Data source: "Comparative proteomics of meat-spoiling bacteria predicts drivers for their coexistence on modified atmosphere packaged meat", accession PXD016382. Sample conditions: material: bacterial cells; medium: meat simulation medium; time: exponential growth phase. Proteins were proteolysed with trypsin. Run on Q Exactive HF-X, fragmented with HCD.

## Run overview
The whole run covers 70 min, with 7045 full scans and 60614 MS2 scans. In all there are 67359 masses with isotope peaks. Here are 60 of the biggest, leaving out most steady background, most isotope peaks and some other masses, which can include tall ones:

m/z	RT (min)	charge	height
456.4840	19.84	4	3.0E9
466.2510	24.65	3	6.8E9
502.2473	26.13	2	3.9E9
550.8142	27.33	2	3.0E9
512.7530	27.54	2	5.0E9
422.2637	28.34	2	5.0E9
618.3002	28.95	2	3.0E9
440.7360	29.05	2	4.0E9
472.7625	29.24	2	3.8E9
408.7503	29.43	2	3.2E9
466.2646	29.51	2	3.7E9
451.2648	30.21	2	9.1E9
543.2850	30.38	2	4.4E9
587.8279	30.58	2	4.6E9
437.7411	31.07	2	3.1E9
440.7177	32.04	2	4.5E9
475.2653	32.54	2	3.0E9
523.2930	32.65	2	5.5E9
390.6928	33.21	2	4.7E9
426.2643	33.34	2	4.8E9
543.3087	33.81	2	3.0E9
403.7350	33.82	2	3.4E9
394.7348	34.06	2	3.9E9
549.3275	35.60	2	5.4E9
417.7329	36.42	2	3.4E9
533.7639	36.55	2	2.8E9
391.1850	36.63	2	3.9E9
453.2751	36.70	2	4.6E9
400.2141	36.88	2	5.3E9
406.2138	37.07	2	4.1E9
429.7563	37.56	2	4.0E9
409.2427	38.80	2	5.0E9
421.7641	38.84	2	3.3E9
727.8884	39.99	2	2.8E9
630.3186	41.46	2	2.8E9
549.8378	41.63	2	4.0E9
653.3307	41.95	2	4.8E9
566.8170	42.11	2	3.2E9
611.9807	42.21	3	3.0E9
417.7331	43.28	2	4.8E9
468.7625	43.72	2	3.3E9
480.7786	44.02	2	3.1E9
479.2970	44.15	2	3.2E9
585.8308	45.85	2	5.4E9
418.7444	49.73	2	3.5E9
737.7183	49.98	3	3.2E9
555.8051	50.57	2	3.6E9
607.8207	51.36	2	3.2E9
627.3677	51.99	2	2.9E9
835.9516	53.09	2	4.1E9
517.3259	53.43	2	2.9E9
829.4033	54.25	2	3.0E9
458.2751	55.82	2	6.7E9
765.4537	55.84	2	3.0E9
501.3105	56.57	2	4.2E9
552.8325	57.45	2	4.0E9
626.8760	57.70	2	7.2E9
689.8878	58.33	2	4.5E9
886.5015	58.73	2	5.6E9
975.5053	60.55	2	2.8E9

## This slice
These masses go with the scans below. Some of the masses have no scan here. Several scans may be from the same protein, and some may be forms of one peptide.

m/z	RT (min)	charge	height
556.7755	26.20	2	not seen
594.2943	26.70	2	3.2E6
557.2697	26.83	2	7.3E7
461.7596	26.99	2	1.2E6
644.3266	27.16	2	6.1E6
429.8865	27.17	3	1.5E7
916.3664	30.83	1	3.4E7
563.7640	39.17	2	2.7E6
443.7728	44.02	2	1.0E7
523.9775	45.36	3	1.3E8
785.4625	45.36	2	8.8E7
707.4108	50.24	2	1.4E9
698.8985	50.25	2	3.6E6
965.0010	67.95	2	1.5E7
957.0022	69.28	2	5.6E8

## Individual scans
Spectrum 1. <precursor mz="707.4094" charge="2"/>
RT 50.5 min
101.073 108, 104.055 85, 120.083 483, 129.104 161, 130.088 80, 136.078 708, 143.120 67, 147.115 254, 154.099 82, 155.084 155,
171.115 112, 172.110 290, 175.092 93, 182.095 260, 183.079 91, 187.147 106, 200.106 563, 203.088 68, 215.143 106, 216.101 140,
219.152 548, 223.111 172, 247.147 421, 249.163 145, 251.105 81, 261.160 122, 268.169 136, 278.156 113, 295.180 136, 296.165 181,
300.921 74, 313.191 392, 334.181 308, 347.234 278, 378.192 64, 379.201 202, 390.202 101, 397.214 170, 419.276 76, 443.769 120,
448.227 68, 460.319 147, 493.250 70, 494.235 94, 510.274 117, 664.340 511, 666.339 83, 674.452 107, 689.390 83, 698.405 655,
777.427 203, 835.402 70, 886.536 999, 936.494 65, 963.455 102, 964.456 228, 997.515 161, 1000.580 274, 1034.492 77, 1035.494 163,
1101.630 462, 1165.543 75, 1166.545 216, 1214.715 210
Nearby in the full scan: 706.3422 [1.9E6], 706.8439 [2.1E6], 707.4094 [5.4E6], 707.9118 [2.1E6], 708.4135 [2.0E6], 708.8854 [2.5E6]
Fragment matches: y8 (886.536); parent-H2O(2+) (698.405); b2 (200.106); y10 (1101.630); b3 (313.191); a2 (172.110); y3 (347.234); y9 (1000.580); b2-H2O (182.095); y1 (147.115); y11 (1214.715); b3-NH3 (296.165); b4-NH3 (397.214); y1-H2O (129.104); y4 (460.319); TN internal (216.101); b3-H2O (295.180); y8(2+) (443.769); b5-H2O (510.274); a1 (101.073); y6 (674.452); IT-CO internal (187.147); IT internal (215.143); b2-NH3 (183.079); y1-NH3 (130.088); b9-H2O (936.494)
Top hit: QAITNPDTIISIK, near certain, 99%
Protein: Chaperone protein DnaK (dnaK, A0A9Q3XUY8)
Likely co-fragmented peptide: FVMAGAMEAEIDK (2+), giving b2 (247.147); b3 (378.192); y7 (835.402); y9 (963.455); y10 (1034.492); y11 (1165.543)

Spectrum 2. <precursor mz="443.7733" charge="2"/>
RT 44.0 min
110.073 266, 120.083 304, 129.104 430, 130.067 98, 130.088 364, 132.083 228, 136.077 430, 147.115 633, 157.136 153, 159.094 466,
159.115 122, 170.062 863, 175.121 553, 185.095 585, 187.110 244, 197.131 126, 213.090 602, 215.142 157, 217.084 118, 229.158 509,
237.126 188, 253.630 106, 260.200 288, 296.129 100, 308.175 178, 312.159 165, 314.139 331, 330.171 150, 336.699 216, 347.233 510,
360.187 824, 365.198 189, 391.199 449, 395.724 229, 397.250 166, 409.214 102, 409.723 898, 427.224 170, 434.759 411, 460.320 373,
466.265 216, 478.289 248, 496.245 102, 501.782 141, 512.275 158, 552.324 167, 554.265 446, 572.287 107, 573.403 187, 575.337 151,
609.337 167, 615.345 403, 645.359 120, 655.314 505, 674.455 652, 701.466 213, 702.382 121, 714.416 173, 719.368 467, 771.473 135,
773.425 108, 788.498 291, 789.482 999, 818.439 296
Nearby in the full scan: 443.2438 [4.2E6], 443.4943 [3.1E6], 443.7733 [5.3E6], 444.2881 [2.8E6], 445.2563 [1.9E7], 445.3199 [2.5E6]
Compared with scan 1, the neutral mass is about 527.27 Da lighter. Recurring here: scan 1's y1, y3, y4 and y6.
Fragment matches: y7 (789.482); y6 (674.455); y1 (147.115); b2 (213.090); a2 (185.095); y3 (347.233); y1-H2O (129.104); y4 (460.320); y1-NH3 (130.088); b3 (314.139); y2 (260.200); y5 (573.403); b4 (427.224); b6-H2O (609.337); DTI-H2O internal (312.159); DTI internal (330.171); y7-H2O (771.473); b4-H2O (409.214); b3-H2O (296.129)
Top hit: PDTIISIK, near certain, 99%
Protein: Chaperone protein DnaK (dnaK, A0A9Q3XUY8)

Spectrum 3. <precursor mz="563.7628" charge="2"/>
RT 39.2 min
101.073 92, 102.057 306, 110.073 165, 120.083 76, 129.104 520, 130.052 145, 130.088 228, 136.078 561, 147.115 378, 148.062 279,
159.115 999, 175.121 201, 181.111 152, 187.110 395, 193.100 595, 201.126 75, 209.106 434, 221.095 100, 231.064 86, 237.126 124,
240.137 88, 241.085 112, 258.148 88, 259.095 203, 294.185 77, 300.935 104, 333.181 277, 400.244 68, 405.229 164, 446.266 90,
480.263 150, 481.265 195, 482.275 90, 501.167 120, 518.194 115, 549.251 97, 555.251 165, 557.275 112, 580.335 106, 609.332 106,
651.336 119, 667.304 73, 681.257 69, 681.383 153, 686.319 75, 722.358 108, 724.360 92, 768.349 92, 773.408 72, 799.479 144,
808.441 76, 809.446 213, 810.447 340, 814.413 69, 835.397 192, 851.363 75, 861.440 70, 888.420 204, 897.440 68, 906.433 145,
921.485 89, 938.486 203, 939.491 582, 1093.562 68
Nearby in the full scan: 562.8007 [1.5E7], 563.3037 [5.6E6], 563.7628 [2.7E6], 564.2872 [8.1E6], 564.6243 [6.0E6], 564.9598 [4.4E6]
Fragment matches: a2 (193.100); imm. Y (136.078); y1-H2O (129.104); y1 (147.115); imm. E (102.057); y3 (333.181); y1-NH3 (130.088); y8-H2O (888.420); y7 (835.397); parent-NH3(2+) (555.251); y8 (906.433); b5 (518.194); y5 (609.332); b2 (221.095); y6 (724.360); y4 (446.266); y2-H2O (258.148); b8 (851.363); b6 (681.257)
Top hit: GYAE(-h2o)DYLGEK, very likely, 85%; alternatively GYAED(-h2o)YLGEK, long shot, 5%
The site of the modification is ambiguous.
Protein: Chaperone protein DnaK (dnaK, A0A9Q3XUY8)

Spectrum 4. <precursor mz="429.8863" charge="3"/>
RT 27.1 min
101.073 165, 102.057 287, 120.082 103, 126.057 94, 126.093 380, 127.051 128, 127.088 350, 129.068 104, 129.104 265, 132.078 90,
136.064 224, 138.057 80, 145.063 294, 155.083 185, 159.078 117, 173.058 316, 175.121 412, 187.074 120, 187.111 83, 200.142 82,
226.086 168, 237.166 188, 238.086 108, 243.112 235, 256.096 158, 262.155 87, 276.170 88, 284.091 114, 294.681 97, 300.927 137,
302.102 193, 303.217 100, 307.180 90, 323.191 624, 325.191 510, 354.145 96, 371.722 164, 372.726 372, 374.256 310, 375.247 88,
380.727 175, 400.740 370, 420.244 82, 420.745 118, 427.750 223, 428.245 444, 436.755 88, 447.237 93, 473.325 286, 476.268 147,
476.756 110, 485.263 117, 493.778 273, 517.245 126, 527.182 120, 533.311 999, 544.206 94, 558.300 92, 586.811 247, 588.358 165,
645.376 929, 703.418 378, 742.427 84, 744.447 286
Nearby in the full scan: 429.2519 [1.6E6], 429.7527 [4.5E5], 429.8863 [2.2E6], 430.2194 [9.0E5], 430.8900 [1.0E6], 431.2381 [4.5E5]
Fragment matches: y6 (645.376); y6(2+) (323.191); y8-NH3(2+) (428.245); y1 (175.121); y7(2+) (372.726); b2 (173.058); y3 (374.256); a2 (145.063); imm. E (102.057); y7 (744.447); y4 (473.325); y9(2+) (493.778); y11(2+) (586.811); NQ internal (243.112); y8-H2O(2+) (427.750); b3 (302.102); y4(2+) (237.166); y5 (588.358); imm. Q (101.073); b5-NH3 (527.182); GE internal (187.074); GE-CO internal (159.078); y9-NH3(2+) (485.263); b3-H2O (284.091); y2 (303.217); y5(2+) (294.681); b5 (544.206); y10(2+) (558.300); y8(2+) (436.755); AK internal (200.142)
Top hit: N(deam)GENQVGDVAKR, near certain, 99%
Protein: Chaperone protein DnaK (dnaK, A0A9Q3XUY8)

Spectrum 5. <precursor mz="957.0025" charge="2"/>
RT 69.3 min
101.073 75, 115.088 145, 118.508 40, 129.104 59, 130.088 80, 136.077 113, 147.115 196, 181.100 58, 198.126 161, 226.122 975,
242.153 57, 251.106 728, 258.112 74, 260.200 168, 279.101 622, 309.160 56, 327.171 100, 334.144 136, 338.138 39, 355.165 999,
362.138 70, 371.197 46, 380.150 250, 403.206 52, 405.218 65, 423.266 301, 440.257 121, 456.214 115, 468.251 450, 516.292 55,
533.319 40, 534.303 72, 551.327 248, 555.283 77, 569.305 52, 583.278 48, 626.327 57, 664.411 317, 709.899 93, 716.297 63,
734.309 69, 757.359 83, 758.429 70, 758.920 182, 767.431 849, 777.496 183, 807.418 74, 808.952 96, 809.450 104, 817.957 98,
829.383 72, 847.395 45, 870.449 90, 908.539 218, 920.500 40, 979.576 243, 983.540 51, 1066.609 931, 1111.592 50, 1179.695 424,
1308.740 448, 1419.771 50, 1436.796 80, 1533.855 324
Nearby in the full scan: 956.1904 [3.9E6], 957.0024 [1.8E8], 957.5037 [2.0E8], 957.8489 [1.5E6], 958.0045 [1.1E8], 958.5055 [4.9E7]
Fragment matches: PQE internal (355.165); PQ internal (226.122); y9 (1066.609); y13(2+) (767.431); a2 (251.106); b2 (279.101); PQEI internal (468.251); y11 (1308.740); y10 (1179.695); y13 (1533.855); y5 (664.411); y3 (423.266); b3 (380.150); y4 (551.327); y8 (979.576); y7 (908.539); y1 (147.115); y6 (777.496); y13-NH3(2+) (758.920); y2 (260.200); PQ-CO internal (198.126); TPQE internal (456.214); imm. Y (136.077); y14-H2O(2+)+i (809.450); TPQ internal (327.171); y14(2+) (817.957); y14-H2O(2+) (808.952); y12-H2O(2+) (709.899); y12 (1436.796); y1-NH3 (130.088); PQEIS internal (555.283); imm. Q (101.073); QE internal (258.112); b7-H2O (829.383); y4-NH3 (534.303); y13-H2O(2+) (758.429); b3-H2O (362.138); b6 (734.309); LQY internal (405.218); b6-H2O (716.297); y1-H2O (129.104); LQ internal (242.153); TPQ-H2O internal (309.160); ISAM internal (403.206); y12-NH3 (1419.771); QEI internal (371.197); b7 (847.395); y4-H2O (533.319)
Top hit: DYTPQEISAMILQYIK, near certain, 99%
Protein: Chaperone protein DnaK (dnaK, A0A9Q3XUY8)

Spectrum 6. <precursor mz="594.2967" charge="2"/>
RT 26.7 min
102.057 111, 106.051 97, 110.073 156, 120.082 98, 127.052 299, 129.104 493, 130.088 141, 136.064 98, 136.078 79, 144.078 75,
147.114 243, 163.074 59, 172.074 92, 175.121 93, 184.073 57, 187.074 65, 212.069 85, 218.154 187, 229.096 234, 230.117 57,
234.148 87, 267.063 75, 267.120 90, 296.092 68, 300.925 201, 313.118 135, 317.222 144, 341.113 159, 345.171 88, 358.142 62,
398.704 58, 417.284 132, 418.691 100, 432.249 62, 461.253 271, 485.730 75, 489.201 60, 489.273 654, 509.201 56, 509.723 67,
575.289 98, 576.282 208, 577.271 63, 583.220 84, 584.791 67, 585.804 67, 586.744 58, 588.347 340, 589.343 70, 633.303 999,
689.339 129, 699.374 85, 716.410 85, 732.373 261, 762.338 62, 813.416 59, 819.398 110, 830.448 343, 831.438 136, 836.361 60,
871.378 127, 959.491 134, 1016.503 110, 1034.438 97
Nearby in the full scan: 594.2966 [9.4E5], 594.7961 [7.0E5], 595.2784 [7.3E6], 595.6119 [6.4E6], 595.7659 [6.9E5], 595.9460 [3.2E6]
Fragment matches: y5 (489.273); y1-H2O (129.104); y8 (830.448); y6 (588.347); y1 (147.114); b2 (229.096); y2 (218.154); b3-NH3 (341.113); y3 (317.222); y1-NH3 (130.088); y9 (959.491); imm. E (102.057); y10 (1016.503); b1 (172.074); b2-NH3 (212.069); y7 (716.410); y7-NH3 (699.374); b5-NH3 (583.220); a1 (144.078); b3 (358.142); y4 (432.249); y8-NH3 (813.416)
Top hit: (cam)-NGENQVGDVAK, likely, 80%
Protein: Chaperone protein DnaK (dnaK, A0A9Q3XUY8), if the peptide is right

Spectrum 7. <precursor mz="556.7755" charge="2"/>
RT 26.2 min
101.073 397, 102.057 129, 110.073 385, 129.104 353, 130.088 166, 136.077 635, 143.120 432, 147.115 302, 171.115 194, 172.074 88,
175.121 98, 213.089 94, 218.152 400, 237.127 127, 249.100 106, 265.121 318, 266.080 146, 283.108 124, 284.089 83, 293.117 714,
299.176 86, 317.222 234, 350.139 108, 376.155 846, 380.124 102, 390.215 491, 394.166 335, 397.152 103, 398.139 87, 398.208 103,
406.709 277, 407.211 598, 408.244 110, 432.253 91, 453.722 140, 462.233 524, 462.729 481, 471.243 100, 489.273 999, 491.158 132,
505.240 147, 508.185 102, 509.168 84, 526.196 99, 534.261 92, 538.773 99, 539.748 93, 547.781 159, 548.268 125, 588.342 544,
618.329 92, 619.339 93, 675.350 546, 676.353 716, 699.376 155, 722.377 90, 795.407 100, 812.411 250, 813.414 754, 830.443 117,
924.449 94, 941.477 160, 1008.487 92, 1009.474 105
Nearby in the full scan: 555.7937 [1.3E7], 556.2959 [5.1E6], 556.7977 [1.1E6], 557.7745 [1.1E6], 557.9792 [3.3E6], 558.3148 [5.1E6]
Fragment matches: y5 (489.273); y8-NH3 (813.414); y8-NH3(2+) (407.211); y6 (588.342); y9-H2O(2+) (462.233); y9-NH3(2+) (462.729); VA-CO internal (143.120); y2 (218.152); imm. Q (101.073); y1-H2O (129.104); y1 (147.115); y3 (317.222); VA internal (171.115); y1-NH3 (130.088); y9 (941.477); y7-NH3 (699.376); b3-NH3 (266.080); parent-NH3(2+) (548.268); b3 (283.108); y8 (830.443); b4 (397.152); b4-NH3 (380.124); b5-NH3 (508.185); y9(2+) (471.243); y9-NH3 (924.449); y4 (432.253); b2 (172.074)
Top hit: NGE(-h2o)NQVGDVAK, very likely, 90%
Protein: Chaperone protein DnaK (dnaK, A0A9Q3XUY8)

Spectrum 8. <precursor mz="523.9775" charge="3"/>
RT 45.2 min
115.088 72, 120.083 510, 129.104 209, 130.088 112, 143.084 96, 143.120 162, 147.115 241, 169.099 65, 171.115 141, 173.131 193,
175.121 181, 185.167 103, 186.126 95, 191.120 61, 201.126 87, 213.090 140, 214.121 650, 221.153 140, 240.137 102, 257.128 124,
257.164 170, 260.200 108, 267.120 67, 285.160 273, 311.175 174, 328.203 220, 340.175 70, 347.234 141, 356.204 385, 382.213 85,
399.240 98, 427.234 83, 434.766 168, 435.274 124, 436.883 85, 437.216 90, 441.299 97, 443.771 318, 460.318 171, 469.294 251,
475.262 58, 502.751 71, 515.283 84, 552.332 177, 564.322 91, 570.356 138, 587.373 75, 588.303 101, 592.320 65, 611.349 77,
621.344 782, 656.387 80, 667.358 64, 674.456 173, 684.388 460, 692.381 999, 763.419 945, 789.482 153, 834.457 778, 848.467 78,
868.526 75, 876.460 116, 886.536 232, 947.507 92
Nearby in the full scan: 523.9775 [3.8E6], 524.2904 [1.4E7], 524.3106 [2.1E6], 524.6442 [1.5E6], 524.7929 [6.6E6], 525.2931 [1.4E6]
Relative to scan 1, the neutral mass is about 156.11 Da heavier. Recurring here: that scan's y1, y3, y4, y6, y8 and y8(2+). Shifted by that mass: that scan's b3 to 469.294 (b4 here).
Fragment matches: b6 (684.388); y8(2+) (443.771); b4 (469.294); y1 (147.115); y8 (886.536); y1-H2O (129.104); b5-H2O (552.332); y6 (674.456); y4 (460.318); y8-H2O(2+) (434.766); y7 (789.482); y3 (347.234); y1-NH3 (130.088); y2 (260.200); a4 (441.299); y8-H2O (868.526); b6-NH3 (667.358)
Top hit: RQAITNPDTIISIK, near certain, 99%
Protein: Chaperone protein DnaK (dnaK, A0A9Q3XUY8)

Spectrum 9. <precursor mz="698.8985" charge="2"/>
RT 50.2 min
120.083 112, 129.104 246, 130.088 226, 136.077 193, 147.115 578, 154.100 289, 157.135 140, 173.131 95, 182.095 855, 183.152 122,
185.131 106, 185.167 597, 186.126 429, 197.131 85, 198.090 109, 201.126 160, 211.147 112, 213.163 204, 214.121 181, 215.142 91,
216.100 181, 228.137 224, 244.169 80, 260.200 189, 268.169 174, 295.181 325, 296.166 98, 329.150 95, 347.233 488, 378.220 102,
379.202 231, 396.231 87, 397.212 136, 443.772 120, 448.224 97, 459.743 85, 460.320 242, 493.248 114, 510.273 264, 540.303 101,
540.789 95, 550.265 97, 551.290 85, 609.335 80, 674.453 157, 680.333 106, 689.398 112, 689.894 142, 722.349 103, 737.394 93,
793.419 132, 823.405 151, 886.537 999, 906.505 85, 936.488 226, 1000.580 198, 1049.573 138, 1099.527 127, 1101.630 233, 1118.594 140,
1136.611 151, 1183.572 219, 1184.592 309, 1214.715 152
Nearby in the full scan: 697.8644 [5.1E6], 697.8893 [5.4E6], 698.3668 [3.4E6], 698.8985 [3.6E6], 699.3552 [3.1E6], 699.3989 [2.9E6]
Compared with scan 1, this peptide measures about 17.02 Da lighter. Recurring here: that scan's y3, y4, y6, y8, y8(2+), y9, y10 and y11. Moved by the same mass: that scan's b3 to 296.166.
Fragment matches: y8 (886.537); y1 (147.115); y3 (347.233); y1-H2O (129.104); y4 (460.320); y10 (1101.630); b4-H2O (379.202); y1-NH3 (130.088); y9 (1000.580); y2 (260.200); a3 (268.169); y6 (674.453); y11 (1214.715); parent-H2O(2+) (689.894); b4 (397.212); y8(2+) (443.772); b5-H2O (493.248); b3 (296.166)
Top hit: (pyro)-QAITNPDTIISIK, near certain, 99%
Protein: Chaperone protein DnaK (dnaK, A0A9Q3XUY8)
Likely co-fragmented peptide: NVDYLIEYGSPK (2+), giving b2 (214.121); y2 (244.169); b3 (329.150); y5 (551.290); y6 (680.333); y7 (793.419); y8 (906.505); y10 (1184.592)

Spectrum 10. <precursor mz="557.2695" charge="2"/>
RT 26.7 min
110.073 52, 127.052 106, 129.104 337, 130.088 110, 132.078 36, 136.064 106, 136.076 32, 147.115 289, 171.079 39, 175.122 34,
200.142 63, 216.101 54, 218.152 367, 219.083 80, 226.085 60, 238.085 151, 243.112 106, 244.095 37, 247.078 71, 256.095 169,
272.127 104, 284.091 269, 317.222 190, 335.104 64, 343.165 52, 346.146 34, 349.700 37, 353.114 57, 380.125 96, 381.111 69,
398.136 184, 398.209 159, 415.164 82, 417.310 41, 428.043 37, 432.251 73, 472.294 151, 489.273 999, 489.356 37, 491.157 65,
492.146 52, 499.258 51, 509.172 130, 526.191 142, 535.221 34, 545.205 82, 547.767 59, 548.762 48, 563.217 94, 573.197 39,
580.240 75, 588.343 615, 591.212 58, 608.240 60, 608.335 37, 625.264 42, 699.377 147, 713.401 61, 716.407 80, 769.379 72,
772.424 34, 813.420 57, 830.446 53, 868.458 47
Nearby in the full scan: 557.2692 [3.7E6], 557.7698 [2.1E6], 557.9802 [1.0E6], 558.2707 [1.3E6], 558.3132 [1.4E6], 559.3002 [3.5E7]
Relative to scan 7, this peptide measures about 0.99 Da heavier. The peaks in common include that scan's y1, y2, y3, y4, y5, y6 and y8. Moved by the same mass: that scan's b3 to 284.091, b4 to 398.136.
Fragment matches: y5 (489.273); y6 (588.343); y2 (218.152); y1-H2O (129.104); y1 (147.115); b3 (284.091); y3 (317.222); b4 (398.136); a3 (256.095); y7-NH3 (699.377); b5 (526.191); b5-NH3 (509.172); y1-NH3 (130.088); a2 (127.052); NQ internal (243.112); VGD internal (272.127); b4-H2O (380.125); y7 (716.407); y4 (432.251); b4-NH3 (381.111); y2-H2O (200.142); b6-NH3 (608.240); EN-H2O internal (226.085); y8-NH3 (813.420); EN-CO internal (216.101); y8 (830.446); GDVA internal (343.165); b6 (625.264); y7-H2O(2+) (349.700); EN internal (244.095)
Top hit: N(-nh3)GENQVGDVAK, likely, 70%
Protein: Chaperone protein DnaK (dnaK, A0A9Q3XUY8), if the peptide is right

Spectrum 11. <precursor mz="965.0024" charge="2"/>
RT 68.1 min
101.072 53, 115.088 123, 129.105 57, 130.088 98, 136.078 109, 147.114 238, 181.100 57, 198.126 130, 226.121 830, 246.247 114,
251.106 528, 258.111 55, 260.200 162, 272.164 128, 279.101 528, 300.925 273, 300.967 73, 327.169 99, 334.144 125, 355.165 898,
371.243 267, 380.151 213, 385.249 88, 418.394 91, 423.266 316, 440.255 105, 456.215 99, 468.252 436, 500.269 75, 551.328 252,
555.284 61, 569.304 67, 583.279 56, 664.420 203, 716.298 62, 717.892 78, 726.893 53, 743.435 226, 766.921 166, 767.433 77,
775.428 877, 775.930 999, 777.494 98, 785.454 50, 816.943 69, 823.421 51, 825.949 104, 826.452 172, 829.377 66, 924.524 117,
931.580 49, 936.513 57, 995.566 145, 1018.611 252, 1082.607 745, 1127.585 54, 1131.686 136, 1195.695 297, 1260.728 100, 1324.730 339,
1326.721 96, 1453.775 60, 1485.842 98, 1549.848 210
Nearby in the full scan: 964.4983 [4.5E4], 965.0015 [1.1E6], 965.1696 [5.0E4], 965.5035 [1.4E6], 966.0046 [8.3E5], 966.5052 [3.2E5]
Compared with scan 5, this peptide measures about 16.00 Da heavier. The peaks in common include that scan's b2, b3, y1, y2, y3, y4, y5 and y6. Moved by the same mass: scan 5's y7 to 924.524, y8 to 995.566, y9 to 1082.607, y10 to 1195.695, y11 to 1324.730.
Fragment matches: y13(2+)+i (775.930); PQE internal (355.165); y13(2+) (775.428); PQ internal (226.121); y9 (1082.607); a2 (251.106); b2 (279.101); PQEI internal (468.252); y11 (1324.730); y3 (423.266); y10 (1195.695); y4 (551.328); y9-CH4SO (1018.611); y1 (147.114); b3 (380.151); y13 (1549.848); y5 (664.420); y14(2+)+i (826.452); y13-NH3(2+) (766.921); y2 (260.200); y8 (995.566); y10-CH4SO (1131.686); PQ-CO internal (198.126); ISA internal (272.164); y7 (924.524); imm. Y (136.078); y14(2+) (825.949); y11-CH4SO (1260.728); TPQE internal (456.215); TPQ internal (327.169); y13-CH4SO (1485.842); y6 (777.494); y1-NH3 (130.088); y12-H2O(2+) (717.892); y14-H2O(2+) (816.943); b7-H2O (829.377); b6-H2O (716.298); PQEIS internal (555.284); y1-H2O (129.105); QE internal (258.111); imm. Q (101.072); y12(2+) (726.893)
Top hit: DYTPQEISAM(ox)ILQYIK, near certain, 99%
Protein: Chaperone protein DnaK (dnaK, A0A9Q3XUY8)

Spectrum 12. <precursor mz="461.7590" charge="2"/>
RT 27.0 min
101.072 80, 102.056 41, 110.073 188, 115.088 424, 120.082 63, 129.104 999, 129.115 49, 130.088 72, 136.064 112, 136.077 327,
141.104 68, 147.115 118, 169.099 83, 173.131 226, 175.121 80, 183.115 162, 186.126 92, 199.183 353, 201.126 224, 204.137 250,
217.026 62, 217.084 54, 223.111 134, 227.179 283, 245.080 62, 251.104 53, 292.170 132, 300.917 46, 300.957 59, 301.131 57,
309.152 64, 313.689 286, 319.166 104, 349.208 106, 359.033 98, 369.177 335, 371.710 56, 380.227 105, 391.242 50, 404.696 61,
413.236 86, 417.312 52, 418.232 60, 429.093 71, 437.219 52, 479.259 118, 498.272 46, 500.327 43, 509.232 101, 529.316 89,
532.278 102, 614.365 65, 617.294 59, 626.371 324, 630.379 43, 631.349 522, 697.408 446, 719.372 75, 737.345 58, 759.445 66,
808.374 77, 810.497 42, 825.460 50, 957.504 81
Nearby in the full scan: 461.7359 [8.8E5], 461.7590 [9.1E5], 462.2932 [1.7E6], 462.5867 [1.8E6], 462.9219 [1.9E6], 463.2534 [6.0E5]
Fragment matches: y1-H2O (129.104); y6 (631.349); imm. Y (136.077); y2 (204.137); b2 (292.170); y1 (147.115); y7(2+) (380.227); y3 (319.166); y5 (532.278); y2-H2O (186.126); y1-NH3 (130.088); y7 (759.445); y4 (418.232); y7-NH3(2+) (371.710); b3 (391.242)
Top hit: YKVNVDGK, near certain, 99%
Protein: Chaperone protein DnaK (dnaK, A0A9Q3XUY8)

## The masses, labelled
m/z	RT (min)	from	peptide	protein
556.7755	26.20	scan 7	NGE(-h2o)NQVGDVAK	dnaK
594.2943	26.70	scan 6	(cam)-NGENQVGDVAK (uncertain)	dnaK, if the peptide is right
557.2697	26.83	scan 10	N(-nh3)GENQVGDVAK (uncertain)	dnaK, if the peptide is right
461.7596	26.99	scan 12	YKVNVDGK	dnaK
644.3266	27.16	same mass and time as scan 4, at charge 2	N(deam)GENQVGDVAKR	dnaK
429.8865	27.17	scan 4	N(deam)GENQVGDVAKR	dnaK
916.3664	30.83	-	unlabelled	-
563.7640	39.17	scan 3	GYAE(-h2o)DYLGEK (site uncertain)	dnaK
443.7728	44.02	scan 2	PDTIISIK	dnaK
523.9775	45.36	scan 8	RQAITNPDTIISIK	dnaK
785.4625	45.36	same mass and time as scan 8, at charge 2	RQAITNPDTIISIK	dnaK
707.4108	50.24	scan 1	QAITNPDTIISIK	dnaK
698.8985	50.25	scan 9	(pyro)-QAITNPDTIISIK	dnaK
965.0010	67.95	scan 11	DYTPQEISAM(ox)ILQYIK	dnaK
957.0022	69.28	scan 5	DYTPQEISAMILQYIK	dnaK

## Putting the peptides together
- Scans 1, 2, 3, 4, 5, 7, 8, 9, 11 and 12: 8 peptides of Chaperone protein DnaK (dnaK, A0A9Q3XUY8). These scans cover residues 44-68 and 76-109 of its 614 residues. Scans 6 and 10 may belong here too.